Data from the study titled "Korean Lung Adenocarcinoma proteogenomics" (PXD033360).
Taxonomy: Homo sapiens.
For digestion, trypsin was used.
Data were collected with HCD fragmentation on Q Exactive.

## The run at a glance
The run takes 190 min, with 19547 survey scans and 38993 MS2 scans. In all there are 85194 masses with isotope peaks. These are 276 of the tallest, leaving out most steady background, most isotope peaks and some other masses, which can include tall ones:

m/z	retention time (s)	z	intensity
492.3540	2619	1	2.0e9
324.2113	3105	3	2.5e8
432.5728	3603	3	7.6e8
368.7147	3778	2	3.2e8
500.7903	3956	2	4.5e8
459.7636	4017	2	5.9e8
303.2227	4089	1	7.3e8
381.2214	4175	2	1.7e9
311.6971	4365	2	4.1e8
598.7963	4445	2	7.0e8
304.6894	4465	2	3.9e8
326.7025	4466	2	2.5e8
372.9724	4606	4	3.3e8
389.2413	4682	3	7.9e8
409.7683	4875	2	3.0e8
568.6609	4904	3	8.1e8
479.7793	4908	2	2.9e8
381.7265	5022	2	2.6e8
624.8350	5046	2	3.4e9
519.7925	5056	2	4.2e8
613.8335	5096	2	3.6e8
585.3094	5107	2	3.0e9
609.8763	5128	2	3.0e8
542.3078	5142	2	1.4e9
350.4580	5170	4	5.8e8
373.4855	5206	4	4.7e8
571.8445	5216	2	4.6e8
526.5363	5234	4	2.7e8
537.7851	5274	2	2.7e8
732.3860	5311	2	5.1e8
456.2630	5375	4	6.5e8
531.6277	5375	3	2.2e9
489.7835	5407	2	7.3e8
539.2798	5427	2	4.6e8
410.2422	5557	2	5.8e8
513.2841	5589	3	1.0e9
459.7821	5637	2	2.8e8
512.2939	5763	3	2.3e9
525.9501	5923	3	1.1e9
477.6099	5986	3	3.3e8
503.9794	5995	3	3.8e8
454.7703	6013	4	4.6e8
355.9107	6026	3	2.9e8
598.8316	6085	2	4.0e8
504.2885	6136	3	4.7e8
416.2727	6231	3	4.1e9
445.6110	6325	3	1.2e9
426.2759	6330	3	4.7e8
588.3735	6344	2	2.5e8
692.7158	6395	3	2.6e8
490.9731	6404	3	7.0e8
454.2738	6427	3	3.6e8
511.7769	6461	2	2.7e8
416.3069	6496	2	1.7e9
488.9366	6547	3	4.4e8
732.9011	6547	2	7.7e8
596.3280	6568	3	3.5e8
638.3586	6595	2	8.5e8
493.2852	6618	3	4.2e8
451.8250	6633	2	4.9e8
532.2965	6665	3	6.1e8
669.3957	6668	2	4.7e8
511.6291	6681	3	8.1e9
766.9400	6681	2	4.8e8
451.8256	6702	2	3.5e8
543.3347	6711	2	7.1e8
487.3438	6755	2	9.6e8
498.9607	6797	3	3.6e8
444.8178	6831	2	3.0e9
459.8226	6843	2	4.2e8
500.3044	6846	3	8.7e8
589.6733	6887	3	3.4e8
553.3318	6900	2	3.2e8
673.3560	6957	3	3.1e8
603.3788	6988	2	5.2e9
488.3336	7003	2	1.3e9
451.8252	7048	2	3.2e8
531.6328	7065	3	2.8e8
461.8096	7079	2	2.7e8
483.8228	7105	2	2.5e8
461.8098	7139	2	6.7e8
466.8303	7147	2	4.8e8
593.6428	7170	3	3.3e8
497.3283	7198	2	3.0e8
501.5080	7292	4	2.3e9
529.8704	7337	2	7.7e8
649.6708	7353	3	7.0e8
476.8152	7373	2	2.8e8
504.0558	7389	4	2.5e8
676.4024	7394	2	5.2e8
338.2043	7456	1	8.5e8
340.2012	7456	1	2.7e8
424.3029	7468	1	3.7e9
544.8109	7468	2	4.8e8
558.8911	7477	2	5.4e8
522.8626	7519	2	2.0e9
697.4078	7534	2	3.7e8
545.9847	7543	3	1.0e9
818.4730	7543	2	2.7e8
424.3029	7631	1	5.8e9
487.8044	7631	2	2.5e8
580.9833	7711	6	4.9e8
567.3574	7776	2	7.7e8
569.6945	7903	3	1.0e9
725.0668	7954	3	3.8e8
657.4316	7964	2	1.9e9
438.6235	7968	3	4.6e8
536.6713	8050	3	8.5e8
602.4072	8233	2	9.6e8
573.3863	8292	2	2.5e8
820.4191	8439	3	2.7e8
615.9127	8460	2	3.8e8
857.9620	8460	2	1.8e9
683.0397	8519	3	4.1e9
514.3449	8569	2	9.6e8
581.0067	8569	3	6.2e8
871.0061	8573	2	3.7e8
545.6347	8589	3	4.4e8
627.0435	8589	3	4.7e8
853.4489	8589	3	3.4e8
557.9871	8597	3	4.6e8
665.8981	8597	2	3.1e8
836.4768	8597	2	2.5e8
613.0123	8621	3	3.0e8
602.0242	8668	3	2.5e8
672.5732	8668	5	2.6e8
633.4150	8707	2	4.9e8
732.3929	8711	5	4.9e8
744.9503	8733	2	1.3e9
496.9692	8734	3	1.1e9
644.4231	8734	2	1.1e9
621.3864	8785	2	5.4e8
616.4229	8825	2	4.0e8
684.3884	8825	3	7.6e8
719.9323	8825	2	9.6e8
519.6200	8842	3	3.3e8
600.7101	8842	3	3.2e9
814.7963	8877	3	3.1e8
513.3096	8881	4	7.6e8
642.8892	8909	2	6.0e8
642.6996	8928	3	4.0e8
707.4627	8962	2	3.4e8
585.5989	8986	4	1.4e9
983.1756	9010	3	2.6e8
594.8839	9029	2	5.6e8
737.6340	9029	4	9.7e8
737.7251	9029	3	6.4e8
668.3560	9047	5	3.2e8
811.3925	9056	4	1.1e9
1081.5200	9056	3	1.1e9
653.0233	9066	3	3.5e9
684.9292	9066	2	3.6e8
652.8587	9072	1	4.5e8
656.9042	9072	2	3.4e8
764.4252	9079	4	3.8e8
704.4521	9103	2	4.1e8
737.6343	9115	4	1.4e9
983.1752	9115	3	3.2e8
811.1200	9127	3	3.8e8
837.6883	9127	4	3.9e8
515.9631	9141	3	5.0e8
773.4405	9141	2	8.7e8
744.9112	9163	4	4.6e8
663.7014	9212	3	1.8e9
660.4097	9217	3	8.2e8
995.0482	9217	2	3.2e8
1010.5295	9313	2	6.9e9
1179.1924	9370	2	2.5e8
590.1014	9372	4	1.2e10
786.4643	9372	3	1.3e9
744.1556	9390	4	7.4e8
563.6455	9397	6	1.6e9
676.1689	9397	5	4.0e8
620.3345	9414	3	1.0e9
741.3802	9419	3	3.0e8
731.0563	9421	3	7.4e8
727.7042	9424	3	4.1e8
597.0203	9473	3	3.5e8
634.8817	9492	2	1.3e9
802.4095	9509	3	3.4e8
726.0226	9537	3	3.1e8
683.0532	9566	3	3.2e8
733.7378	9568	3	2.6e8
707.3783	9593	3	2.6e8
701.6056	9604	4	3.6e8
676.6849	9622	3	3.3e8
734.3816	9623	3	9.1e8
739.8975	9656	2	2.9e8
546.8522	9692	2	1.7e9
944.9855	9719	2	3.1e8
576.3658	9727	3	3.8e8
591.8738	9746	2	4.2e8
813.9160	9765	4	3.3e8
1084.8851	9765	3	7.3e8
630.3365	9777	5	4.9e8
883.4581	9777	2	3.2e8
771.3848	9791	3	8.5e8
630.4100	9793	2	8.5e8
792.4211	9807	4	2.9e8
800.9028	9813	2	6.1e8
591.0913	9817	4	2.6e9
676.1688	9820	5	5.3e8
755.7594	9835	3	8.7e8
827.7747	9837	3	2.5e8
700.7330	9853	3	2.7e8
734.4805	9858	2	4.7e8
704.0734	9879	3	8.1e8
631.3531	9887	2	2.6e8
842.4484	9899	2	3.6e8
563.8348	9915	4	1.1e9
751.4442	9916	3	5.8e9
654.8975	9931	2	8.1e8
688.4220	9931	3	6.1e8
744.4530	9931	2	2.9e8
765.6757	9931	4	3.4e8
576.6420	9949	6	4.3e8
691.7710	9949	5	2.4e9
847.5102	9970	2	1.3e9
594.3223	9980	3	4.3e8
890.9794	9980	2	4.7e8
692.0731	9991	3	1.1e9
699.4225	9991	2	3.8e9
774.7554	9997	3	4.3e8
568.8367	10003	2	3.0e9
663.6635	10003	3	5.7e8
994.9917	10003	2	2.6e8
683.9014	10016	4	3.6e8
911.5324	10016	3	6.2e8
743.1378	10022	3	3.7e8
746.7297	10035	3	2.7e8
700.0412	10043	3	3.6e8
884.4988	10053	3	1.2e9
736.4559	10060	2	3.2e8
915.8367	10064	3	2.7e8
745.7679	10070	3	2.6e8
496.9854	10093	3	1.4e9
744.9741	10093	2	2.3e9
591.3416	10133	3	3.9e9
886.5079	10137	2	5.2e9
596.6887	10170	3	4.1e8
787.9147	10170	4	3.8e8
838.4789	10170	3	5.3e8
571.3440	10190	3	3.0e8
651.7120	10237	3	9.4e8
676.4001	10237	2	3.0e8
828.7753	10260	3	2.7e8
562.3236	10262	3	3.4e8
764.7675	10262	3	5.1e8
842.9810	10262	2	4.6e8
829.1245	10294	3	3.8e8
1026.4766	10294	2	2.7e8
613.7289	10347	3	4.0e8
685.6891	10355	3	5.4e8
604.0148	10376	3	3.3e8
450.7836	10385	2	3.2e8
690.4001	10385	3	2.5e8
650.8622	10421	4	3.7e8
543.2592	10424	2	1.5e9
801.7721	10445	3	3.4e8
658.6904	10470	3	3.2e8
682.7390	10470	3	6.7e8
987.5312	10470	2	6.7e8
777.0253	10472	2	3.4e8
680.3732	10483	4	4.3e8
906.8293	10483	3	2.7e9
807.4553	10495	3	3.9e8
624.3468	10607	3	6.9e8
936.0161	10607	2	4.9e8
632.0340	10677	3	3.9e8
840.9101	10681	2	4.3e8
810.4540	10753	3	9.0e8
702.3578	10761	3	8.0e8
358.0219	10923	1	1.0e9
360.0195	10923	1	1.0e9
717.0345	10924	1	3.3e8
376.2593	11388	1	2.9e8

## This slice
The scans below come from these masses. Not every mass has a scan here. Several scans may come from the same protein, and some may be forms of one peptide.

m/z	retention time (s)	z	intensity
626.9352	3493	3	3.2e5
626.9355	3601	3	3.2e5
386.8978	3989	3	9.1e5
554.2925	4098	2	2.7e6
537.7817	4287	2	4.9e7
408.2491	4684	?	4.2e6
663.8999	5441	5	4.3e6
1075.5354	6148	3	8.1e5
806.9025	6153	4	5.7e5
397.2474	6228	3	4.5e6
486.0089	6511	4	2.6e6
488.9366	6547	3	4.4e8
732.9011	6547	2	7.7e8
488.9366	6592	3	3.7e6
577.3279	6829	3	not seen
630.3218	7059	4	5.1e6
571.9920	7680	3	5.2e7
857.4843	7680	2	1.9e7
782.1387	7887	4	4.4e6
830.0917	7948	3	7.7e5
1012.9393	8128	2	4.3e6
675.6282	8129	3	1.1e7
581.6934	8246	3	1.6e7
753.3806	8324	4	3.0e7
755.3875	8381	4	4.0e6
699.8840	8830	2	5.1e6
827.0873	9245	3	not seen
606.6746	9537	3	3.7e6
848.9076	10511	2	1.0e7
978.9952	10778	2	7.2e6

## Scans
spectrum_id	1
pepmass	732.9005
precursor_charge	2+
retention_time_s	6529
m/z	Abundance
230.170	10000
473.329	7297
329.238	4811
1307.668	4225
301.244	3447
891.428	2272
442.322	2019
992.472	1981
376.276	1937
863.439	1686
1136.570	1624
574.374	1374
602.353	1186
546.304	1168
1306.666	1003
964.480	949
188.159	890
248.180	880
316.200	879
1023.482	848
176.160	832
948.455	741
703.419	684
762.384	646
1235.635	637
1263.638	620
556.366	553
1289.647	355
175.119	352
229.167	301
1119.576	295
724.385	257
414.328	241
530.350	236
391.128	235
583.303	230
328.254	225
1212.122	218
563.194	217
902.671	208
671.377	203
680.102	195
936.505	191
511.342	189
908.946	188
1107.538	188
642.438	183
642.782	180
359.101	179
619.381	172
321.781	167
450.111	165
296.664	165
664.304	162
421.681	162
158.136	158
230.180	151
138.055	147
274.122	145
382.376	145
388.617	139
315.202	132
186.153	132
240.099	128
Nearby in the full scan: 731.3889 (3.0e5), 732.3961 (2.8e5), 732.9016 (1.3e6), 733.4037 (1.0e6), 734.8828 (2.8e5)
Explained peaks:
376.28  y_1 +K[TMT6plex]
473.33  y_2 +P
574.37  y_3 +T
703.42  y_4 +E
863.44  y_5 +C[Carbamidomethyl]
1023.48  y_6 +C[Carbamidomethyl]
1136.57  y_7 +L
329.24  b_1 +[TMT6plex]-V
442.32  b_2 +L
602.35  b_3 +C[Carbamidomethyl]
762.38  b_4 +C[Carbamidomethyl]
891.43  b_5 +E
992.47  b_6 +T
556.37  y_3-H2O
301.24  a_1
414.33  a_2
964.48  a_6
724.39  prec-NH3^2
274.12  internal LC[Carbamidomethyl]
391.13  internal C[Carbamidomethyl]ET
450.11  internal C[Carbamidomethyl]C[Carbamidomethyl]E
563.19  internal LC[Carbamidomethyl]C[Carbamidomethyl]E
230.17  intact tag
Ranking: {"[TMT6plex]-VLC[Carbamidomethyl]C[Carbamidomethyl]ETPK[TMT6plex]": "secure, 99%"}
From: Mucin-5AC (MUC5AC, P98088)

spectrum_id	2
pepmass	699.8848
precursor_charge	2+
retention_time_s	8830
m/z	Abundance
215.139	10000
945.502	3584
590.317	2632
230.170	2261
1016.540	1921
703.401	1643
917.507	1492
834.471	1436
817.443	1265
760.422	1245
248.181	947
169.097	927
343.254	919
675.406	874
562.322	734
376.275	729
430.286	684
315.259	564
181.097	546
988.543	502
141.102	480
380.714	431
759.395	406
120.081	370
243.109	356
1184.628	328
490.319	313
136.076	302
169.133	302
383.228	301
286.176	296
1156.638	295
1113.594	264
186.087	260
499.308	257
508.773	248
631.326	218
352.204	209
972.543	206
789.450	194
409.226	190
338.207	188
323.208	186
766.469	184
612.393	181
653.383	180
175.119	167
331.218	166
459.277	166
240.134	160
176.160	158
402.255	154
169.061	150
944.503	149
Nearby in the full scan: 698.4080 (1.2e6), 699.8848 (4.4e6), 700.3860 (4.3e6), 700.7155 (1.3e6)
Explained peaks:
215.14  y_2 +PV
286.18  y_3 +A
383.23  y_4 +P
343.25  b_1 +[TMT6plex]-L
430.29  b_2 +S
590.32  b_3 +C[Carbamidomethyl]
703.40  b_4 +I
760.42  b_5 +G
817.44  b_6 +G
945.50  b_7 +Q
1016.54  b_8 +A
1113.59  b_9 +P
1184.63  b_10 +A
315.26  a_1
562.32  a_3
675.41  a_4
789.45  a_6
917.51  a_7
988.54  a_8
1156.64  a_10
141.10  internal AP-CO
169.10  internal AP
186.09  internal GQ
240.13  internal APA
243.11  internal GGQ
230.17  intact tag
Ranking: {"[TMT6plex]-LSC[Carbamidomethyl]IGGQAPAPV": "secure, 99%"}
From: Mucin-5AC (MUC5AC, P98088)

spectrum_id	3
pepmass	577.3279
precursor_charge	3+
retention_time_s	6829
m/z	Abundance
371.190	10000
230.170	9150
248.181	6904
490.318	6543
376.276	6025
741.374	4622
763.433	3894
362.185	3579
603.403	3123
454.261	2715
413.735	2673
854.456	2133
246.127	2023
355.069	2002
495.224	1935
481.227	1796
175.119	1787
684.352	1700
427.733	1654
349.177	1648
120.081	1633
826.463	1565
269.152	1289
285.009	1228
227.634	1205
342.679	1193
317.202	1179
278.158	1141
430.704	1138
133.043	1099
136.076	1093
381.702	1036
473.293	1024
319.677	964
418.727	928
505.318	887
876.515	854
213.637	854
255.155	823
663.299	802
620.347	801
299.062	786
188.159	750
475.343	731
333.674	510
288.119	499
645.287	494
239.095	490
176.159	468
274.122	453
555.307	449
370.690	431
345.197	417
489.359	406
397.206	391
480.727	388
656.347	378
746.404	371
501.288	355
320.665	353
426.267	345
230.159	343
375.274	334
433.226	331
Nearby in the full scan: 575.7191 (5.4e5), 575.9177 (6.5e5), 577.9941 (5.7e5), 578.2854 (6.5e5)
Explained peaks:
376.28  y_1 +K[TMT6plex]
490.32  y_2 +N
603.40  y_3 +L
763.43  y_4 +C[Carbamidomethyl]
876.52  y_5 +I
317.20  b_1 +[TMT6plex]-S
454.26  b_2 +H
227.63  b_2^2
555.31  b_3 +T
278.16  b_3^2
684.35  b_4 +E
342.68  b_4^2
741.37  b_5 +G
371.19  b_5^2
854.46  b_6 +L
427.73  b_6^2
473.29  y_2-NH3
746.40  y_4-NH3
269.15  b_3-H2O^2
333.67  b_4-H2O^2
362.19  b_5-H2O^2
418.73  b_6-H2O^2
426.27  a_2
826.46  a_6
246.13  internal IC[Carbamidomethyl]-CO
274.12  internal IC[Carbamidomethyl]
288.12  internal TEG
133.04  imm(C(cam))
230.17  intact tag
Ranking: {"[TMT6plex]-SHTEGLIC[Carbamidomethyl]LNK[TMT6plex]": "secure, 99%"}
From: Mucin-5AC (MUC5AC, P98088)

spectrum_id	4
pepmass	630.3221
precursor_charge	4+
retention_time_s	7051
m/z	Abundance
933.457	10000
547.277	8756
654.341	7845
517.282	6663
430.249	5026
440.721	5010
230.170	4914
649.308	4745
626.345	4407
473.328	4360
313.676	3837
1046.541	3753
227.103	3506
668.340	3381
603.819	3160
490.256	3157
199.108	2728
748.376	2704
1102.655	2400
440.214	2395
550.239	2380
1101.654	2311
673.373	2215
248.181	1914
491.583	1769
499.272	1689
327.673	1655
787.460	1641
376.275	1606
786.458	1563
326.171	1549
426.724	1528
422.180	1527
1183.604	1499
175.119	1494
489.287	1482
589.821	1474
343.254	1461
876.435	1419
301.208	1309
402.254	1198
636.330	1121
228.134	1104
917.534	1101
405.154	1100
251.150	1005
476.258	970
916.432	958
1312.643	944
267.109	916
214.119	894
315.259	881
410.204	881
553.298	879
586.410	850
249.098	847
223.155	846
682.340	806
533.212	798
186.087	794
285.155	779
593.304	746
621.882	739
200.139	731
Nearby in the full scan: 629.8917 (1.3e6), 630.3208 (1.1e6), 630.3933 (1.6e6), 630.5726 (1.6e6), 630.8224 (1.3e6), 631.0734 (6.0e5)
Explained peaks:
175.12  y_1 +R
422.18  y_3 +C[Carbamidomethyl]S
550.24  y_4 +Q
649.31  y_5 +V
748.38  y_6 +V
876.44  y_7 +Q
933.46  y_8 +G
1046.54  y_9 +L
1183.60  y_10 +H
1312.64  y_11 +E
301.21  b_1 +[TMT6plex]-A
430.25  b_2 +E
517.28  b_3 +S
654.34  b_4 +H
327.67  b_4^2
440.72  b_6^2 +PE
490.26  b_7^2 +V
547.28  b_8^2 +N
603.82  b_9^2 +I
668.34  b_10^2 +E
491.58  b_11^3 +H
405.15  y_3-NH3
533.21  y_4-NH3
267.11  y_4-NH3^2
916.43  y_8-NH3
499.27  b_3-H2O
636.33  b_4-H2O
402.25  a_2
489.29  a_3
626.35  a_4
186.09  internal GQ
199.11  internal PE-CO
200.14  internal NI-CO
214.12  internal VN
223.16  internal HL-CO
227.10  internal PE
228.13  internal NI
251.15  internal HL
285.16  internal GQV
326.17  internal PEV
440.21  internal PEVN
553.30  internal PEVNI
682.34  internal PEVNIE
230.17  intact tag
Ranking: {"[TMT6plex]-AESHPEVNIEHLGQVVQC[Carbamidomethyl]SR": "secure, 99%"}
From: Mucin-5AC (MUC5AC, P98088)

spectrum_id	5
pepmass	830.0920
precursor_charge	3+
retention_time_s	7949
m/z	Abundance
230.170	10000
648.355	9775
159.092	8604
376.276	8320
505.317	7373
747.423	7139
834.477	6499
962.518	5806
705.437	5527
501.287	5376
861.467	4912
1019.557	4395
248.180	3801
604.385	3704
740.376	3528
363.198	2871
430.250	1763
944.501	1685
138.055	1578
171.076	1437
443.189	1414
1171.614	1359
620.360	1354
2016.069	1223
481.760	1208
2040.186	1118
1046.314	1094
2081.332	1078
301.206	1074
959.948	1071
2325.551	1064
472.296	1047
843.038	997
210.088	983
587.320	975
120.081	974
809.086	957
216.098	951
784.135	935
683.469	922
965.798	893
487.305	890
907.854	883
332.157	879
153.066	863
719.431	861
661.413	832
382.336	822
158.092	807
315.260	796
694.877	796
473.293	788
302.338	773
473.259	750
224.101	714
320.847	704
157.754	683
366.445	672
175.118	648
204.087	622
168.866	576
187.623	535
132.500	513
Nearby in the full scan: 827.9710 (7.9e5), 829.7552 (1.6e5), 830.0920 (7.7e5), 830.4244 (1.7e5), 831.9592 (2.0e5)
Explained peaks:
376.28  y_1 +K[TMT6plex]
505.32  y_2 +E
604.39  y_3 +V
705.44  y_4 +T
834.48  y_5 +E
1019.56  y_7 +GQ
301.21  b_1 +[TMT6plex]-A
430.25  b_2 +E
501.29  b_3 +A
648.36  b_4 +F
747.42  b_5 +V
861.47  b_6 +N
962.52  b_7 +T
487.31  y_2-H2O
473.26  y_6-NH3^2
944.50  b_7-H2O
473.29  a_3
620.36  a_4
719.43  a_5
216.10  internal NT
120.08  imm(F)
159.09  imm(W)
230.17  intact tag
Ranking: {"[TMT6plex]-AEAFVNTWSSM[Oxidation]GQETVEK[TMT6plex]": "probable, 90%"}
From: COMM domain-containing protein 10 (COMMD10, Q9Y6G5)

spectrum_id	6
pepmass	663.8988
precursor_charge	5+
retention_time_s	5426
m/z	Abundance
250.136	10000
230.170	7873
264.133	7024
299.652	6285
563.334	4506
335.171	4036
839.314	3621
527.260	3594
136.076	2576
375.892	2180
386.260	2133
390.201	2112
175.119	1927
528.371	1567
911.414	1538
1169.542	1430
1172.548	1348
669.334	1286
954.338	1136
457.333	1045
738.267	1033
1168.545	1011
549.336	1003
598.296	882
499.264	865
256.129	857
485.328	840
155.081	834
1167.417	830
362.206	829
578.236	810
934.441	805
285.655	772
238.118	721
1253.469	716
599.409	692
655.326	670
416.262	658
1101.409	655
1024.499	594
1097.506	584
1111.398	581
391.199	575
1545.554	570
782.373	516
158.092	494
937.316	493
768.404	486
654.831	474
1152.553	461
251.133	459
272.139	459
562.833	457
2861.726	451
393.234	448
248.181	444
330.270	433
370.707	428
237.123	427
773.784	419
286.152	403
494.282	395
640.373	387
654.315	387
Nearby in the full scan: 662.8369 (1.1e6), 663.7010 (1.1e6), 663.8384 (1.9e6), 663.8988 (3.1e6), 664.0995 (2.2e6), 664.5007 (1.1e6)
Explained peaks:
175.12  y_1 +R
578.24  y_4 +NC[Carbamidomethyl]E
738.27  y_5 +C[Carbamidomethyl]
839.31  y_6 +T
954.34  y_7 +D
1101.41  y_8 +F
390.20  b_1 +[TMT6plex]-C[Carbamidomethyl]
527.26  b_2 +H
264.13  b_2^2
598.30  b_3 +A
299.65  b_3^2
669.33  b_4 +A
335.17  b_4^2
768.40  b_5 +V
563.33  b_6^2 +K[TMT6plex]
375.89  b_6^3
640.37  b_8^2 +PG
158.09  y_1-NH3
286.15  y_2-H2O
937.32  y_7-NH3
1545.55  y_12-CH4SO
1172.55  b_16-H2O^2
362.21  a_1
499.26  a_2
155.08  internal PG
238.12  internal PGT-H2O
256.13  internal PGT
457.33  internal VK[TMT6plex]
528.37  internal AVK[TMT6plex]
599.41  internal AAVK[TMT6plex]
136.08  imm(Y)
230.17  intact tag
Ranking: {"[TMT6plex]-C[Carbamidomethyl]HAAVK[TMT6plex]PGTYYSNC[Carbamidomethyl]M[Oxidation]FDTC[Carbamidomethyl]NC[Carbamidomethyl]ER": "secure, 99%"}
From: Mucin-5AC (MUC5AC, P98088)
Another precursor seems to contribute: [TMT6plex]-YTC[Carbamidomethyl]QELQR/2 at m/z 663.84, with y_3 416.26, b_2 494.28, b_3 654.32, b_4 782.37, b_5 911.41, y_7 934.44, b_6 1024.50, b_7 1152.55

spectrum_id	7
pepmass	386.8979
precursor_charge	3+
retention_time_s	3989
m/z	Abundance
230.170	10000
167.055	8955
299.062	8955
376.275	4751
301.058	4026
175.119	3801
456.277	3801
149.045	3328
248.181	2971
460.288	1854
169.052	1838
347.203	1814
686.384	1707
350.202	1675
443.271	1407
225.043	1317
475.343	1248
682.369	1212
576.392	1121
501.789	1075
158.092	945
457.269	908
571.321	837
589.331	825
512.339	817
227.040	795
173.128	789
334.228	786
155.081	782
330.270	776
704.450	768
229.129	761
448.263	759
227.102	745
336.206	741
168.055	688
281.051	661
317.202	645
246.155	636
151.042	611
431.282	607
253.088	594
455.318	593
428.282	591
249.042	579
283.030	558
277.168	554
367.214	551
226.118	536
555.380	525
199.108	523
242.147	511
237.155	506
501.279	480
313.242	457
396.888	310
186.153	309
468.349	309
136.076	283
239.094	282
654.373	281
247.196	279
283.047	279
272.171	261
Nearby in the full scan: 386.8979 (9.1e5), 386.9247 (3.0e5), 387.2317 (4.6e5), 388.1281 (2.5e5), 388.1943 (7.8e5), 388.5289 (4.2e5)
Explained peaks:
175.12  y_1 +R
246.16  y_2 +A
347.20  y_3 +T
460.29  y_4 +L
589.33  y_5 +E
686.38  y_6 +P
317.20  b_1 +[TMT6plex]-S
237.16  b_2^2 +R
350.20  b_4^2 +PE
457.27  b_6^2 +LT
158.09  y_1-NH3
229.13  y_2-NH3
571.32  y_5-H2O
456.28  b_2-NH3
277.17  b_3-NH3^2
682.37  b_4-NH3
448.26  b_6-H2O^2
230.17  intact tag
Ranking: {"[TMT6plex]-SRPELTAR": "secure, 99%"}
From: Capping protein, Arp2/3 and myosin-I linker protein 2 (CARMIL2, Q6F5E8)

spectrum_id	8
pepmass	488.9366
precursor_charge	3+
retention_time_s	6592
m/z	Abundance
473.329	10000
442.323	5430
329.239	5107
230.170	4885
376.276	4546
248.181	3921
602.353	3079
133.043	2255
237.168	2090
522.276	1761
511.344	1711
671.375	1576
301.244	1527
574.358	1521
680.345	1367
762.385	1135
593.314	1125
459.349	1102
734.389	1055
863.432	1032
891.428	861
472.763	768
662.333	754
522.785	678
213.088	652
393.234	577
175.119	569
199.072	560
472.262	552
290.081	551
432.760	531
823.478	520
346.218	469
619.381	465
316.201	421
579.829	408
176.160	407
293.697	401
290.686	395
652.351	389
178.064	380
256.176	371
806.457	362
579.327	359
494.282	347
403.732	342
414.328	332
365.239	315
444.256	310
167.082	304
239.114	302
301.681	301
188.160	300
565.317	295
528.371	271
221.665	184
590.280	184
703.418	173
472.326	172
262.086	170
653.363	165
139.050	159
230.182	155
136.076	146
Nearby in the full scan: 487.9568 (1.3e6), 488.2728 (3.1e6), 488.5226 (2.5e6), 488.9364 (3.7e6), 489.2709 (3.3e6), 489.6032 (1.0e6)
Same neutral mass as scan 1, at another charge. Recurring here: that scan's b_1, b_2, b_3, b_4, b_5, y_1, y_2 and y_4.
Explained peaks:
376.28  y_1 +K[TMT6plex]
473.33  y_2 +P
237.17  y_2^2
703.42  y_4 +ET
329.24  b_1 +[TMT6plex]-V
442.32  b_2 +L
602.35  b_3 +C[Carbamidomethyl]
762.39  b_4 +C[Carbamidomethyl]
891.43  b_5 +E
301.24  a_1
414.33  a_2
574.36  a_3
734.39  a_4
863.43  a_5
262.09  internal C[Carbamidomethyl]E-CO
290.08  internal C[Carbamidomethyl]E
133.04  imm(C(cam))
230.17  intact tag
Ranking: {"[TMT6plex]-VLC[Carbamidomethyl]C[Carbamidomethyl]ETPK[TMT6plex]": "secure, 99%"}
From: Mucin-5AC (MUC5AC, P98088)

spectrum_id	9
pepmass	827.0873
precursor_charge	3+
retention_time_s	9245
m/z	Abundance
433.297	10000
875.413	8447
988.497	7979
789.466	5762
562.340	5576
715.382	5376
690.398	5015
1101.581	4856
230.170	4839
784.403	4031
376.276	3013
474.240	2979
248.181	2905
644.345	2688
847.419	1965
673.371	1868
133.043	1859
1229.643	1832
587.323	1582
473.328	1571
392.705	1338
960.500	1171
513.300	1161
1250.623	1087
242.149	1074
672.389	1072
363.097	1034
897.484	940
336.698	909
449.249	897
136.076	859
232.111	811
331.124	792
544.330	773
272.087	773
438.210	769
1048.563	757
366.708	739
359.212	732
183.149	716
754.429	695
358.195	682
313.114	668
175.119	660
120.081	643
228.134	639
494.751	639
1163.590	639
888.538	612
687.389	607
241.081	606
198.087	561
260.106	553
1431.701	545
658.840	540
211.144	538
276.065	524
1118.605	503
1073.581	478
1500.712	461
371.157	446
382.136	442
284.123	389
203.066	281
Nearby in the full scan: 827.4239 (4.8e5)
Explained peaks:
376.28  y_1 +K[TMT6plex]
433.30  y_2 +G
562.34  y_3 +E
690.40  y_4 +Q
789.47  y_5 +V
888.54  y_6 +V
1048.56  y_7 +C[Carbamidomethyl]
1163.59  y_8 +D
1250.62  y_9 +S
359.21  b_1 +[TMT6plex]-E
474.24  b_2 +D
587.32  b_3 +L
644.35  b_4 +G
715.38  b_5 +A
875.41  b_6 +C[Carbamidomethyl]
988.50  b_7 +L
1101.58  b_8 +L
1229.64  b_9 +Q
1431.70  b_11 +SD
544.33  y_3-H2O
672.39  y_4-H2O
673.37  y_4-NH3
336.70  y_4-H2O^2
687.39  a_5
847.42  a_6
960.50  a_7
1073.58  a_8
203.07  internal SD
228.13  internal VQ
232.11  internal C[Carbamidomethyl]V-CO
242.15  internal LQ
260.11  internal C[Carbamidomethyl]V
276.07  internal DC[Carbamidomethyl]
313.11  internal QSD-H2O
331.12  internal QSD
363.10  internal SDC[Carbamidomethyl]
133.04  imm(C(cam))
230.17  intact tag
Ranking: {"[TMT6plex]-EDLGAC[Carbamidomethyl]LLQSDC[Carbamidomethyl]VVQEGK[TMT6plex]": "secure, 99%"}
From: Cytochrome c oxidase assembly factor 5 (COA5, Q86WW8)

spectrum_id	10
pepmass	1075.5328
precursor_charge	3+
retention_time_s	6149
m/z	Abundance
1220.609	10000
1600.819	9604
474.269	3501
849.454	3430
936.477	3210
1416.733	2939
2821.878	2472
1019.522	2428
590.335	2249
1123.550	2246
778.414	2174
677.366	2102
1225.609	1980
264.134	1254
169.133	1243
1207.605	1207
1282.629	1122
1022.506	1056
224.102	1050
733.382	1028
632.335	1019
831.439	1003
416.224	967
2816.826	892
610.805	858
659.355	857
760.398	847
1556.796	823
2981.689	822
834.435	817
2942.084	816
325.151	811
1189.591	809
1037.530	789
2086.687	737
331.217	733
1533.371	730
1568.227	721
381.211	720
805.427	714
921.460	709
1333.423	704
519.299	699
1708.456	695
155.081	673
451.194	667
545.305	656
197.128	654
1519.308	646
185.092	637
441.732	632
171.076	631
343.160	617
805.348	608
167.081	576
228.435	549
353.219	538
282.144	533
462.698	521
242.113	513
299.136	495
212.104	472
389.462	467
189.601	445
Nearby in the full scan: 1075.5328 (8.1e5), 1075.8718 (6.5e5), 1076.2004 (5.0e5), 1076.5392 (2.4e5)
Explained peaks:
474.27  y_4
545.31  y_5 +A
632.34  y_6 +S
733.38  y_7 +T
834.44  y_8 +T
921.46  y_9 +S
1022.51  y_10 +T
1123.55  y_11 +T
1220.61  y_12 +P
610.81  y_12^2
1416.73  y_14 +PV
1600.82  y_16 +PS
331.22  b_1 +[TMT6plex]-T
519.30  b_3 +TS
590.34  b_4 +A
677.37  b_5 +S
778.41  b_6 +T
849.45  b_7 +A
936.48  b_8 +S
1037.53  b_9 +T
1225.61  b_11 +TS
1282.63  b_12 +G
659.36  b_5-H2O
760.40  b_6-H2O
831.44  b_7-H2O
1019.52  b_9-H2O
1207.61  b_11-H2O
155.08  internal GP
167.08  internal PS-H2O
169.13  internal PV-CO
185.09  internal PS
197.13  internal PV
212.10  internal GPG
224.10  internal SGP-H2O
242.11  internal SGP
264.13  internal PSP-H2O
282.14  internal PSP
299.14  internal SGPG
343.16  internal TSGP
381.21  internal PSPV
Ranking: {"[TMT6plex]-TTSASTASTTSGPGSTPSPVPTTSTTSAPTTR": "secure, 99%"}
From: Mucin-5AC (MUC5AC, P98088)

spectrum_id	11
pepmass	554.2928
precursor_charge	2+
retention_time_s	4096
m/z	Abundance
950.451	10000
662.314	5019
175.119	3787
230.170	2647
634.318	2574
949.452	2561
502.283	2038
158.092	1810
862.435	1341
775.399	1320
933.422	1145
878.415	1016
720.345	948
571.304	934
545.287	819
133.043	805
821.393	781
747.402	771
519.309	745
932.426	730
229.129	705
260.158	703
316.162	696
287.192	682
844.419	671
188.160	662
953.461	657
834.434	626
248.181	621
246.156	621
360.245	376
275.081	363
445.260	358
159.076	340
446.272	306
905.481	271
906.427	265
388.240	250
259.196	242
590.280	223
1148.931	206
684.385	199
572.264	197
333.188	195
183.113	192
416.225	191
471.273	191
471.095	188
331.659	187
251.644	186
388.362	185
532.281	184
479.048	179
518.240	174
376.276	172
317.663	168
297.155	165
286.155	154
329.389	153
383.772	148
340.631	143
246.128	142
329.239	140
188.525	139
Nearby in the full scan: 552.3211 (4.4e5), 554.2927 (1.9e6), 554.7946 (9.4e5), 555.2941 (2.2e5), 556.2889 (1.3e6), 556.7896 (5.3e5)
Explained peaks:
175.12  y_1 +R
246.16  y_2 +A
333.19  y_3 +S
446.27  y_4 +I
720.35  y_7 +GGC[Carbamidomethyl]
821.39  y_8 +T
287.19  b_1 +[TMT6plex]-G
388.24  b_2 +T
445.26  b_3 +G
502.28  b_4 +G
662.31  b_5 +C[Carbamidomethyl]
775.40  b_6 +I
862.44  b_7 +S
158.09  y_1-NH3
229.13  y_2-NH3
316.16  y_3-NH3
844.42  b_7-H2O
259.20  a_1
360.25  a_2
634.32  a_5
747.40  a_6
834.43  a_7
545.29  prec-H2O^2
159.08  internal TG
275.08  internal GGC[Carbamidomethyl]
133.04  imm(C(cam))
230.17  intact tag
Ranking: {"[TMT6plex]-GTGGC[Carbamidomethyl]ISAR": "secure, 99%"}
From: Mucin-5AC (MUC5AC, P98088)

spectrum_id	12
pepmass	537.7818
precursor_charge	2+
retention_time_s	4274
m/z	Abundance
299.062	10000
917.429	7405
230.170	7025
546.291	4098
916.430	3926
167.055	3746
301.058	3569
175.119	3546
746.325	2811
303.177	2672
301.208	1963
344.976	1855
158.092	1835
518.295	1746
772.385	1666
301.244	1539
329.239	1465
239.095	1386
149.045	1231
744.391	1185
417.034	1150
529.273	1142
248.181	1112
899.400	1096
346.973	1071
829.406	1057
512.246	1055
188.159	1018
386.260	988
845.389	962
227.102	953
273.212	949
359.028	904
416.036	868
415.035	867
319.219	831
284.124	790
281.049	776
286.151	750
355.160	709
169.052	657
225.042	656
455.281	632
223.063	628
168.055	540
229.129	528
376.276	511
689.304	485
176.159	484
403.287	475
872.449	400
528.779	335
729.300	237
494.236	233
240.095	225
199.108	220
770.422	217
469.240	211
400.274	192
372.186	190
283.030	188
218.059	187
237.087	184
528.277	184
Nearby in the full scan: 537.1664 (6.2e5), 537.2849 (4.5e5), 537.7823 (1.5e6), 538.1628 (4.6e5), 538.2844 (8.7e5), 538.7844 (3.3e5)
Explained peaks:
175.12  y_1 +R
303.18  y_3 +GA
529.27  y_5 +PE
689.30  y_6 +C[Carbamidomethyl]
746.33  y_7 +G
329.24  b_1 +[TMT6plex]-V
386.26  b_2 +G
546.29  b_3 +C[Carbamidomethyl]
772.39  b_5 +PE
829.41  b_6 +G
158.09  y_1-NH3
229.13  y_2-NH3
286.15  y_3-NH3
512.25  y_5-NH3
729.30  y_7-NH3
528.28  b_3-H2O
301.24  a_1
518.30  a_3
744.39  a_5
528.78  prec-H2O^2
284.12  internal PEG
355.16  internal PEGA
230.17  intact tag
Ranking: {"[TMT6plex]-VGC[Carbamidomethyl]PEGAR": "secure, 99%"}
From: Mucin-5AC (MUC5AC, P98088)

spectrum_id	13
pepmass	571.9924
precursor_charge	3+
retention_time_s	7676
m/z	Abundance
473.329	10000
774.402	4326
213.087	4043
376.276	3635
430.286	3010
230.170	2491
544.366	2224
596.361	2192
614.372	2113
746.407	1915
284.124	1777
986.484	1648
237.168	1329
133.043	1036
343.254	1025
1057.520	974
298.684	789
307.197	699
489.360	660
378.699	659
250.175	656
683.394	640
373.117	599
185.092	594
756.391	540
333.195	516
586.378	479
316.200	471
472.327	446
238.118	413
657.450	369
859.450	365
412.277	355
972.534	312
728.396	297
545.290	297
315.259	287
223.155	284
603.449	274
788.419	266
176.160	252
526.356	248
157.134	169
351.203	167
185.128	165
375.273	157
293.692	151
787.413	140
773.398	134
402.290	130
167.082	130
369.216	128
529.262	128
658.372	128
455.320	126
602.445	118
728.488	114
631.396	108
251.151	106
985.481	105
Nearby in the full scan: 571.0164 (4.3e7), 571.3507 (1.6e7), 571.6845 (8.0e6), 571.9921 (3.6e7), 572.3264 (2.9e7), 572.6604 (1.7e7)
Explained peaks:
376.28  y_1 +K[TMT6plex]
473.33  y_2 +P
237.17  y_2^2
544.37  y_3 +A
657.45  y_4 +L
728.49  y_5 +A
343.25  b_1 +[TMT6plex]-L
430.29  b_2 +S
614.37  b_4 +PS
774.40  b_5 +C[Carbamidomethyl]
986.48  b_7 +PD
1057.52  b_8 +A
455.32  y_2-H2O
526.36  y_3-H2O
412.28  b_2-H2O
596.36  b_4-H2O
756.39  b_5-H2O
315.26  a_1
402.29  a_2
586.38  a_4
746.41  a_5
157.13  internal AL-CO
167.08  internal SP-H2O
185.09  internal SP
185.13  internal AL
213.09  internal PD
284.12  internal PDA
373.12  internal C[Carbamidomethyl]PD
133.04  imm(C(cam))
230.17  intact tag
Ranking: {"[TMT6plex]-LSPSC[Carbamidomethyl]PDALAPK[TMT6plex]": "secure, 99%"}
From: Mucin-5AC (MUC5AC, P98088) (or a close relative)
Another precursor seems to contribute: [TMT6plex]-GSGNLEAIHIIK[TMT6plex]/3 at m/z 570.68, with y_2 489.36, b_4 545.29, y_3 602.45, b_5 658.37, b_6 787.41

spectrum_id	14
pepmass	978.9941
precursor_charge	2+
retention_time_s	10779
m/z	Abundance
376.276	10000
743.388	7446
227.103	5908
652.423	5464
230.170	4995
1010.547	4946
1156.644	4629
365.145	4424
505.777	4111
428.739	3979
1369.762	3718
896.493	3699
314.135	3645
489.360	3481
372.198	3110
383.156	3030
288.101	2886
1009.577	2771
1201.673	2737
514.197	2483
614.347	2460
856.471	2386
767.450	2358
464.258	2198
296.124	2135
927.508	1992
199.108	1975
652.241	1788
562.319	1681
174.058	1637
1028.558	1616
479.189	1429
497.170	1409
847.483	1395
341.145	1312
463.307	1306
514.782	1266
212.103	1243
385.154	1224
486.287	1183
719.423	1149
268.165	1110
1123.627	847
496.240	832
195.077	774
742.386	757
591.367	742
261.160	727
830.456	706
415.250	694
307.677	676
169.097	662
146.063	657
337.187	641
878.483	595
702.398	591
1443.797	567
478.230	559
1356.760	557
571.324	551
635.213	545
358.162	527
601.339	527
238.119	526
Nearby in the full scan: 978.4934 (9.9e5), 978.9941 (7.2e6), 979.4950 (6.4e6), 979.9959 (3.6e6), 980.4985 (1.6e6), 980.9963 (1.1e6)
Explained peaks:
376.28  y_1 +K[TMT6plex]
489.36  y_2 +L
652.42  y_3 +Y
767.45  y_4 +D
896.49  y_5 +E
1009.58  y_6 +I
1156.64  y_7 +F
1356.76  y_9 +SI
1443.80  y_10 +S
174.06  b_1 +[Acetyl]-M
288.10  b_2 +N
385.15  b_3 +P
514.20  b_4 +E
878.48  y_5-H2O
497.17  b_4-NH3
146.06  a_1
296.12  internal PES-H2O
314.14  internal PES
341.15  internal NPE
358.16  internal IED
230.17  intact tag
Ranking: {"[Acetyl]-MNPESSIFIEDYLK[TMT6plex]": "secure, 99%"}
From: Apolipoprotein L2 (APOL2, Q9BQE5)

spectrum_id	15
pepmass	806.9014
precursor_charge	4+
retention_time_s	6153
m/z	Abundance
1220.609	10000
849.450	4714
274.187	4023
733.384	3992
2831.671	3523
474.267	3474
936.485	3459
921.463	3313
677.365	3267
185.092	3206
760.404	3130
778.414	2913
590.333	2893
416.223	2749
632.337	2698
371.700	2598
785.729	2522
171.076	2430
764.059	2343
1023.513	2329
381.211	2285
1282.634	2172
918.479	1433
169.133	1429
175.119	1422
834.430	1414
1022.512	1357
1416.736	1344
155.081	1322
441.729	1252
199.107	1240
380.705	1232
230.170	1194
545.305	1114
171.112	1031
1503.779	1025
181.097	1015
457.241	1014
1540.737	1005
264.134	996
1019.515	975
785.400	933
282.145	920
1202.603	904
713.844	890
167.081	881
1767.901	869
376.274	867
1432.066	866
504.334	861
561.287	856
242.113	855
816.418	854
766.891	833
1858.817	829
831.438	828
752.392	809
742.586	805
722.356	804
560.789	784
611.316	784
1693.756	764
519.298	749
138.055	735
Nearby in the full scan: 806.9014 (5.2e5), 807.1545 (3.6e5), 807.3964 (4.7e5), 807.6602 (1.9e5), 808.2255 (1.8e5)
Same neutral mass as scan 10, in a different charge state and at about the same time. The peaks in common include that scan's y_5, y_6, y_7, y_8, y_9, y_10, y_12 and y_14.
Explained peaks:
175.12  y_1 +R
474.27  y_4 +PTT
545.31  y_5 +A
632.34  y_6 +S
733.38  y_7 +T
834.43  y_8 +T
921.46  y_9 +S
1022.51  y_10 +T
1220.61  y_12 +PT
1416.74  y_14 +PV
1503.78  y_15 +S
752.39  y_15^2
519.30  b_3 +[TMT6plex]-TTS
590.33  b_4 +A
677.37  b_5 +S
778.41  b_6 +T
849.45  b_7 +A
936.49  b_8 +S
1282.63  b_12
457.24  y_4-NH3
816.42  y_8-H2O
1202.60  y_12-H2O
760.40  b_6-H2O
831.44  b_7-H2O
918.48  b_8-H2O
1019.52  b_9-H2O
155.08  internal GP
167.08  internal PS-H2O
171.11  internal TP-CO
181.10  internal TP-H2O
185.09  internal PS
199.11  internal TP
242.11  internal SGP
264.13  internal PSP-H2O
282.15  internal PSP
381.21  internal PSPV
230.17  intact tag
Ranking: {"[TMT6plex]-TTSASTASTTSGPGSTPSPVPTTSTTSAPTTR": "secure, 99%"}
From: Mucin-5AC (MUC5AC, P98088)

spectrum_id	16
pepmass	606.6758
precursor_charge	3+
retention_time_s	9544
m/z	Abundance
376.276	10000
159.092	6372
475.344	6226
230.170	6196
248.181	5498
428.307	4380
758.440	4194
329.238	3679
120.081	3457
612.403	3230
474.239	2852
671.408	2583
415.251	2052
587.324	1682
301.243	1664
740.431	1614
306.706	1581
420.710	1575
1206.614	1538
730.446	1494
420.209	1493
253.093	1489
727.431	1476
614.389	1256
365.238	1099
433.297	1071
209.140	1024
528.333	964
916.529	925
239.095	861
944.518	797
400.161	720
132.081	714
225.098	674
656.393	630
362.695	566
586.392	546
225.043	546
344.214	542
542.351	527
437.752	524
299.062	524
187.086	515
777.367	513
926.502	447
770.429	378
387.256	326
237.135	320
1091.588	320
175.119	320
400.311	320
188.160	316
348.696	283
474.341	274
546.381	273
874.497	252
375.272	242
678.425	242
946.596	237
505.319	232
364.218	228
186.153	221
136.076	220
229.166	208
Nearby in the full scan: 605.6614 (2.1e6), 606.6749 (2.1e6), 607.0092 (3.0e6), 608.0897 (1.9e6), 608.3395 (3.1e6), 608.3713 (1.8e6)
Explained peaks:
376.28  y_1 +K[TMT6plex]
475.34  y_2 +V
612.40  y_3 +H
306.71  y_3^2
727.43  y_4 +D
364.22  y_4^2
874.50  y_5 +F
437.75  y_5^2
329.24  b_1 +[TMT6plex]-V
428.31  b_2 +V
614.39  b_3 +W
671.41  b_4 +G
758.44  b_5 +S
944.52  b_6 +W
1091.59  b_7 +F
1206.61  b_8 +D
740.43  b_5-H2O
926.50  b_6-H2O
301.24  a_1
400.31  a_2
586.39  a_3
730.45  a_5
916.53  a_6
209.14  internal HV-CO
225.10  internal DH-CO
237.14  internal HV
253.09  internal DH
400.16  internal FDH
120.08  imm(F)
159.09  imm(W)
230.17  intact tag
Ranking: {"[TMT6plex]-VVWGSWFDHVK[TMT6plex]": "secure, 99%"}
From: Sulfotransferase 1C2 (SULT1C2, O00338)

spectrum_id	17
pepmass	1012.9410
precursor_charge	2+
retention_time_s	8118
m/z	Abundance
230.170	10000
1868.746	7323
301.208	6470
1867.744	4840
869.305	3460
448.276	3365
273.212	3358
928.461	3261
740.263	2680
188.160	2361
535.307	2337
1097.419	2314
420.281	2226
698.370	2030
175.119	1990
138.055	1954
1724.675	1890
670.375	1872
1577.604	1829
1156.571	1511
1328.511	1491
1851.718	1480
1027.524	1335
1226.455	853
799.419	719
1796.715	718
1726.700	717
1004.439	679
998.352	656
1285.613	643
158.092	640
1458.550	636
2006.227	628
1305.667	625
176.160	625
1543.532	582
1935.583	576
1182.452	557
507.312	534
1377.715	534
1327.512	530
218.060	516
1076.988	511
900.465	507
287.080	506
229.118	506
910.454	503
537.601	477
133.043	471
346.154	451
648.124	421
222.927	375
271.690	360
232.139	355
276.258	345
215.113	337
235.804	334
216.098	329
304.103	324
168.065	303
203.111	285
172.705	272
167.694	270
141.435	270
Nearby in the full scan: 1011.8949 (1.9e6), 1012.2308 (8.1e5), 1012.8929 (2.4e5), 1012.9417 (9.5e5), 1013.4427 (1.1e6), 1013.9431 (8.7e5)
Explained peaks:
175.12  y_1 +R
232.14  y_2 +G
740.26  y_6
869.31  y_7 +E
998.35  y_8 +E
1097.42  y_9 +V
1226.46  y_10 +E
1327.51  y_11 +T
1577.60  y_13 +SY
1724.68  y_14 +F
301.21  b_1 +[TMT6plex]-A
448.28  b_2 +F
535.31  b_3 +S
698.37  b_4 +Y
799.42  b_5 +T
928.46  b_6 +E
1027.52  b_7 +V
1156.57  b_8 +E
1285.61  b_9 +E
158.09  y_1-NH3
215.11  y_2-NH3
346.15  y_3-NH3
910.45  b_6-H2O
273.21  a_1
420.28  a_2
507.31  a_3
670.38  a_4
900.47  a_6
218.06  internal C[Carbamidomethyl]G
229.12  internal EV
133.04  imm(C(cam))
230.17  intact tag
Ranking: {"[TMT6plex]-AFSYTEVEEC[Carbamidomethyl]GC[Carbamidomethyl]MGR": "secure, 99%"}
From: Mucin-5AC (MUC5AC, P98088)

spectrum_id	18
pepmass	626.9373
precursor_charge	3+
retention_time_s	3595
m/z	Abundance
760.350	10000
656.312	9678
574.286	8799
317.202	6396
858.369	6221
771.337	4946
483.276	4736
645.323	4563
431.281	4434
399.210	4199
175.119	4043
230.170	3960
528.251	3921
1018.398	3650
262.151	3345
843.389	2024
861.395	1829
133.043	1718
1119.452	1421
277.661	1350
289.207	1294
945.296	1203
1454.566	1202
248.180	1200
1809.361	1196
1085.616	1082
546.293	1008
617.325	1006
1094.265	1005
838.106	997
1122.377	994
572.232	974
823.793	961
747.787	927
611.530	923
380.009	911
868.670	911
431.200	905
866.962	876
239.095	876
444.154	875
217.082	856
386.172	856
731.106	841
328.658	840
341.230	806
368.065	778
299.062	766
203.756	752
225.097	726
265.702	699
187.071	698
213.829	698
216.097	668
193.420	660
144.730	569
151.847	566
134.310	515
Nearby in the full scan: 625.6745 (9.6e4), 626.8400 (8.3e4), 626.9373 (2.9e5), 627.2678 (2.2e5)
Explained peaks:
175.12  y_1 +R
262.15  y_2 +S
399.21  y_3 +H
528.25  y_4 +E
656.31  y_5 +Q
328.66  y_5^2
771.34  y_6 +N[Deamidated]
386.17  y_6^2
858.37  y_7 +S
1018.40  y_8 +C[Carbamidomethyl]
1119.45  y_9 +T
317.20  b_1 +[TMT6plex]-S
574.29  b_3 +PC[Carbamidomethyl]
645.32  b_4 +A
760.35  b_5 +D
861.40  b_6 +T
843.39  b_6-H2O
289.21  a_1
546.29  a_3
617.33  a_4
187.07  internal AD
217.08  internal DT
225.10  internal HS
444.15  internal PC[Carbamidomethyl]AD
133.04  imm(C(cam))
230.17  intact tag
Ranking: {"[TMT6plex]-SPC[Carbamidomethyl]ADTC[Carbamidomethyl]SN[Deamidated]QEHSR": "secure, 98%"}
From: Mucin-5AC (MUC5AC, P98088)

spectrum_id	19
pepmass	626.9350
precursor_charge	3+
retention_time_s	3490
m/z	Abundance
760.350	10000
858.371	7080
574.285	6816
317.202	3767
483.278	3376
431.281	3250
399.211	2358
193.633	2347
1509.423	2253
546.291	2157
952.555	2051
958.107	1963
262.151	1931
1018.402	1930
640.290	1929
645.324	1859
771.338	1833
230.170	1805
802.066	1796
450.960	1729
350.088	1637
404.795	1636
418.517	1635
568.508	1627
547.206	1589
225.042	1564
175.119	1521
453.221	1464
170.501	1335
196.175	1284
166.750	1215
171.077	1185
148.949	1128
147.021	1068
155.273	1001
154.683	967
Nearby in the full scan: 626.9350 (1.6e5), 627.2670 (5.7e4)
The same precursor as scan 18, but 2 min earlier. A modification may sit on another residue here, which would move the fragments between the two sites. Recurring here: that scan's b_4, b_5, y_1, y_2, y_3, y_6, y_7 and y_8.
Explained peaks:
175.12  y_1 +R
262.15  y_2 +S
399.21  y_3 +H
771.34  y_6 +NQ[Deamidated]E
858.37  y_7 +S
1018.40  y_8 +C[Carbamidomethyl]
317.20  b_1 +[TMT6plex]-S
574.29  b_3 +PC[Carbamidomethyl]
645.32  b_4 +A
760.35  b_5 +D
546.29  a_3
230.17  intact tag
Ranking: {"[TMT6plex]-SPC[Carbamidomethyl]ADTC[Carbamidomethyl]SNQ[Deamidated]EHSR": "uncertain, 55%", "[TMT6plex]-SPC[Carbamidomethyl]ADTC[Carbamidomethyl]SN[Deamidated]QEHSR": "uncertain, 40%"}
The site of the modification is ambiguous.
From: Mucin-5AC (MUC5AC, P98088)

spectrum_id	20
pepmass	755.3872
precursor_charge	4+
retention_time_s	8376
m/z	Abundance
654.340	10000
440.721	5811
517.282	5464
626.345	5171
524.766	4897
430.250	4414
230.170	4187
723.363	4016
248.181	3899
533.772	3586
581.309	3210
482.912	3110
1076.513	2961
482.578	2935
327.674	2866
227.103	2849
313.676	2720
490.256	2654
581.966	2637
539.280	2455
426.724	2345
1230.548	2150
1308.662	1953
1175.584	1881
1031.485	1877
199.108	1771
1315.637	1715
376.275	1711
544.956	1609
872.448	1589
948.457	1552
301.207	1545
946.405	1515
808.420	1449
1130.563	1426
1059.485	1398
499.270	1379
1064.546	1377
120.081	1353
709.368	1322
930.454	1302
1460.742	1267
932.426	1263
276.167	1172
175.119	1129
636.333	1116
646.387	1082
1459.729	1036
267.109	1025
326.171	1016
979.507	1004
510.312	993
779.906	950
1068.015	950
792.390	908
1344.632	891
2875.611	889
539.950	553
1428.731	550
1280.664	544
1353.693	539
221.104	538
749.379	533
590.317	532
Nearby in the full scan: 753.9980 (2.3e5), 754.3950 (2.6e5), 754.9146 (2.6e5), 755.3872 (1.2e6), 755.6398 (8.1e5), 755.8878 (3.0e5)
Explained peaks:
301.21  b_1 +[TMT6plex]-A
430.25  b_2 +E
517.28  b_3 +S
654.34  b_4 +H
327.67  b_4^2
440.72  b_6^2 +PE
979.51  b_7 +V
490.26  b_7^2
533.77  b_8^2 +S
590.32  b_9^2 +I
1308.66  b_10 +E
723.36  b_11^2 +H
482.58  b_11^3
779.91  b_12^2 +L
808.42  b_13^2 +G
539.28  b_13^3
872.45  b_14^2 +Q
581.97  b_14^3
1059.49  y_9-H2O
499.27  b_3-H2O
636.33  b_4-H2O
524.77  b_8-H2O^2
581.31  b_9-H2O^2
626.35  a_4
1280.66  a_10
199.11  internal PE-CO
227.10  internal PE
267.11  internal EH
326.17  internal PEV
230.17  intact tag
482.91  b_11^3 13C
Ranking: {"[TMT6plex]-AESHPEVSIEHLGQVVQC[Carbamidomethyl]SREEGLV": "secure, 99%"}
From: Mucin-5AC (MUC5AC, P98088)

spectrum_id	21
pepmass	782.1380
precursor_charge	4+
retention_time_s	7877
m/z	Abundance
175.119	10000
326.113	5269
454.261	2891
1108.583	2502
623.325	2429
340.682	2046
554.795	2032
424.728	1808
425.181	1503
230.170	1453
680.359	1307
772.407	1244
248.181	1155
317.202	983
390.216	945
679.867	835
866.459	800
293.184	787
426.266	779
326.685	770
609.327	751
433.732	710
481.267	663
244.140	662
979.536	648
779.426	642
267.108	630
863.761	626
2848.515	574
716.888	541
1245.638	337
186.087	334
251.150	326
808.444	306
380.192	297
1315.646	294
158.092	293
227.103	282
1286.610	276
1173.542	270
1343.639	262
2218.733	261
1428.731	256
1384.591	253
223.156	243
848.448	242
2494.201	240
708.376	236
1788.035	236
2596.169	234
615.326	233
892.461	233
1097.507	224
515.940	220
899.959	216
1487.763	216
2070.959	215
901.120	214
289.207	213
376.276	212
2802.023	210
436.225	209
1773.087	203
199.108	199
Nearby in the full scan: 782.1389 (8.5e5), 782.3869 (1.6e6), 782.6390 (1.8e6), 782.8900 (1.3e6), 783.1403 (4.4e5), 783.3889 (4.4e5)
Explained peaks:
175.12  y_1 +R
326.11  y_2 +C[Trioxidation]
425.18  y_3 +V
1384.59  y_11
317.20  b_1 +[TMT6plex]-S
454.26  b_2 +H
680.36  b_4 +PE
340.68  b_4^2
779.43  b_5 +V
390.22  b_5^2
866.46  b_6 +S
433.73  b_6^2
979.54  b_7 +I
1108.58  b_8 +E
554.80  b_8^2
1245.64  b_9 +H
623.33  b_9^2
679.87  b_10^2 +L
708.38  b_11^2 +G
772.41  b_12^2 +Q
901.12  b_22^3
158.09  y_1-NH3
848.45  b_6-H2O
424.73  b_6-H2O^2
481.27  b_7-H2O^2
289.21  a_1
426.27  a_2
186.09  internal GQ
199.11  internal PE-CO
223.16  internal HL-CO
227.10  internal PE
244.14  internal SR
251.15  internal HL
267.11  internal EH
380.19  internal IEH
230.17  intact tag
Ranking: {"[TMT6plex]-SHPEVSIEHLGQVVQC[Carbamidomethyl]SREEGLVC[Trioxidation]R": "probable, 90%"}
From: Mucin-5AC (MUC5AC, P98088)

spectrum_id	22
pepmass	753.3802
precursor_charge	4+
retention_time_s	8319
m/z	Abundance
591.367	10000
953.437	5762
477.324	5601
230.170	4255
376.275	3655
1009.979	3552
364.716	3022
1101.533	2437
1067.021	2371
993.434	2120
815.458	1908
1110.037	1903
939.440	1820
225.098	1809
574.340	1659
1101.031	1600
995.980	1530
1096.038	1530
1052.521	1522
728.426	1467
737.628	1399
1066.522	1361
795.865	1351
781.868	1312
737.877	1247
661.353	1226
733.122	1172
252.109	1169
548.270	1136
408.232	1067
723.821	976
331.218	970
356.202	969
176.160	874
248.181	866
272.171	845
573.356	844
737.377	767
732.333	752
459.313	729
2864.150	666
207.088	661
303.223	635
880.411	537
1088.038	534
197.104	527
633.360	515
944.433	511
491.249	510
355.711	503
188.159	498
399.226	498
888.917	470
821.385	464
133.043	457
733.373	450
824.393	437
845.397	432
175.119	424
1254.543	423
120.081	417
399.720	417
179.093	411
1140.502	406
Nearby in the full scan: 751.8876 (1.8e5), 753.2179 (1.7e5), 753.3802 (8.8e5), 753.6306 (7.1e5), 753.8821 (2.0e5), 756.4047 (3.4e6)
Explained peaks:
376.28  y_1 +K[TMT6plex]
477.32  y_2 +T
591.37  y_3 +N
728.43  y_4 +H
364.72  y_4^2
815.46  y_5 +S
408.23  y_5^2
331.22  b_1 +[TMT6plex]-T
491.25  b_2 +C[Carbamidomethyl]
548.27  b_3 +G
661.35  b_4 +L
821.39  b_5 +C[Carbamidomethyl]
993.43  b_7 +GD
1140.50  b_8 +F
1254.54  b_9 +N
459.31  y_2-H2O
573.36  y_3-H2O
574.34  y_3-NH3
355.71  y_4-H2O^2
356.20  y_4-NH3^2
399.23  y_5-H2O^2
399.72  y_5-NH3^2
303.22  a_1
633.36  a_4
737.38  prec-CH4SO^4
197.10  internal SH-CO
207.09  internal SH-H2O
225.10  internal SH
252.11  internal HN
120.08  imm(F)
133.04  imm(C(cam))
230.17  intact tag
737.63  prec-CH4SO^4 13C
737.88  prec-CH4SO^4 13C2
Ranking: {"[TMT6plex]-TC[Carbamidomethyl]GLC[Carbamidomethyl]GDFNGM[Oxidation]PVVSELLSHNTK[TMT6plex]": "probable, 90%"}
From: Mucin-5AC (MUC5AC, P98088)

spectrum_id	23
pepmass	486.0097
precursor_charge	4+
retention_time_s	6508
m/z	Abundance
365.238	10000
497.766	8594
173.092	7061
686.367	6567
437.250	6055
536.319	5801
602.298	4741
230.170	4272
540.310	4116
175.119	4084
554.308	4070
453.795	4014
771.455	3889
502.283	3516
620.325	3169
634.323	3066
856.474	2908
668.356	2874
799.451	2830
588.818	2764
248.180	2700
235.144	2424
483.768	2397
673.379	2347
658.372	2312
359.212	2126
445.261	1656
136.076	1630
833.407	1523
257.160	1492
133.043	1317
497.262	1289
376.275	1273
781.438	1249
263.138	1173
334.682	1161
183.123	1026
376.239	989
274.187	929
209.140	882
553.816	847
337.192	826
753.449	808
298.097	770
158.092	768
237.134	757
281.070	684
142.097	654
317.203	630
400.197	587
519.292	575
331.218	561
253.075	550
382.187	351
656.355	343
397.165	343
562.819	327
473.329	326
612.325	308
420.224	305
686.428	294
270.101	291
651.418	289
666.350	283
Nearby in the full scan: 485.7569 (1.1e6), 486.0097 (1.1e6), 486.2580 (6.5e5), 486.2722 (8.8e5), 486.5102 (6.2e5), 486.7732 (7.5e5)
Explained peaks: none made
Ranking: no peptide assigned

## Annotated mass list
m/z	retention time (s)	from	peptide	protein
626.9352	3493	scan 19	[TMT6plex]-SPC[Carbamidomethyl]ADTC[Carbamidomethyl]SNQ[Deamidated]EHSR (site uncertain)	MUC5AC
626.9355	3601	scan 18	[TMT6plex]-SPC[Carbamidomethyl]ADTC[Carbamidomethyl]SN[Deamidated]QEHSR	MUC5AC
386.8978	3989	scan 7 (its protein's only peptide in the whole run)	[TMT6plex]-SRPELTAR	CARMIL2 (rests on one peptide)
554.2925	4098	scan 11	[TMT6plex]-GTGGC[Carbamidomethyl]ISAR	MUC5AC
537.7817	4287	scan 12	[TMT6plex]-VGC[Carbamidomethyl]PEGAR	MUC5AC
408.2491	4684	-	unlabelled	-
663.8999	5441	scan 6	[TMT6plex]-C[Carbamidomethyl]HAAVK[TMT6plex]PGTYYSNC[Carbamidomethyl]M[Oxidation]FDTC[Carbamidomethyl]NC[Carbamidomethyl]ER	MUC5AC
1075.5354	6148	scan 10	[TMT6plex]-TTSASTASTTSGPGSTPSPVPTTSTTSAPTTR	MUC5AC
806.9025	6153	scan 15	[TMT6plex]-TTSASTASTTSGPGSTPSPVPTTSTTSAPTTR	MUC5AC
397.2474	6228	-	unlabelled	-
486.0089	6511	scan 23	unlabelled	-
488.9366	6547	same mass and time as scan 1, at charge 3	[TMT6plex]-VLC[Carbamidomethyl]C[Carbamidomethyl]ETPK[TMT6plex]	MUC5AC
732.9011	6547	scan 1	[TMT6plex]-VLC[Carbamidomethyl]C[Carbamidomethyl]ETPK[TMT6plex]	MUC5AC
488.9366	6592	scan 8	[TMT6plex]-VLC[Carbamidomethyl]C[Carbamidomethyl]ETPK[TMT6plex]	MUC5AC
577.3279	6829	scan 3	[TMT6plex]-SHTEGLIC[Carbamidomethyl]LNK[TMT6plex]	MUC5AC
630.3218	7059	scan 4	[TMT6plex]-AESHPEVNIEHLGQVVQC[Carbamidomethyl]SR	MUC5AC
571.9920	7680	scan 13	[TMT6plex]-LSPSC[Carbamidomethyl]PDALAPK[TMT6plex]	MUC5AC (or a close relative)
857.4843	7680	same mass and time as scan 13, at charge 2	[TMT6plex]-LSPSC[Carbamidomethyl]PDALAPK[TMT6plex]	MUC5AC (or a close relative)
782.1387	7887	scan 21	[TMT6plex]-SHPEVSIEHLGQVVQC[Carbamidomethyl]SREEGLVC[Trioxidation]R	MUC5AC
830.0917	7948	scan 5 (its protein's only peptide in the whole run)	[TMT6plex]-AEAFVNTWSSM[Oxidation]GQETVEK[TMT6plex]	COMMD10 (rests on one peptide)
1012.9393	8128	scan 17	[TMT6plex]-AFSYTEVEEC[Carbamidomethyl]GC[Carbamidomethyl]MGR	MUC5AC
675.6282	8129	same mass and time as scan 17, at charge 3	[TMT6plex]-AFSYTEVEEC[Carbamidomethyl]GC[Carbamidomethyl]MGR	MUC5AC
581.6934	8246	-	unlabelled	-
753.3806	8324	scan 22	[TMT6plex]-TC[Carbamidomethyl]GLC[Carbamidomethyl]GDFNGM[Oxidation]PVVSELLSHNTK[TMT6plex]	MUC5AC
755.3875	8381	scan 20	[TMT6plex]-AESHPEVSIEHLGQVVQC[Carbamidomethyl]SREEGLV	MUC5AC
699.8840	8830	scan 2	[TMT6plex]-LSC[Carbamidomethyl]IGGQAPAPV	MUC5AC
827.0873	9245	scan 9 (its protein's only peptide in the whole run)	[TMT6plex]-EDLGAC[Carbamidomethyl]LLQSDC[Carbamidomethyl]VVQEGK[TMT6plex]	COA5 (rests on one peptide)
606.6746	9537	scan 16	[TMT6plex]-VVWGSWFDHVK[TMT6plex]	SULT1C2
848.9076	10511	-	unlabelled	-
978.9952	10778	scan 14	[Acetyl]-MNPESSIFIEDYLK[TMT6plex]	APOL2

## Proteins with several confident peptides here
- Scans 1, 2, 3, 4, 6, 8, 10, 11, 12, 13, 15, 17, 18, 19, 20, 21 and 22: 14 peptides of Mucin-5AC (MUC5AC, P98088). These scans cover residues 207-229, 349-362, 644-666, 790-801, 1067-1078, 1296-1304, 1644-1654, 1796-1820, 2211-2218, 3273-3297, 4393-4424, 4678-4697, 5355-5362 and 5603-5617 of its 5654 residues. 1 of the peptides could also come from a close relative.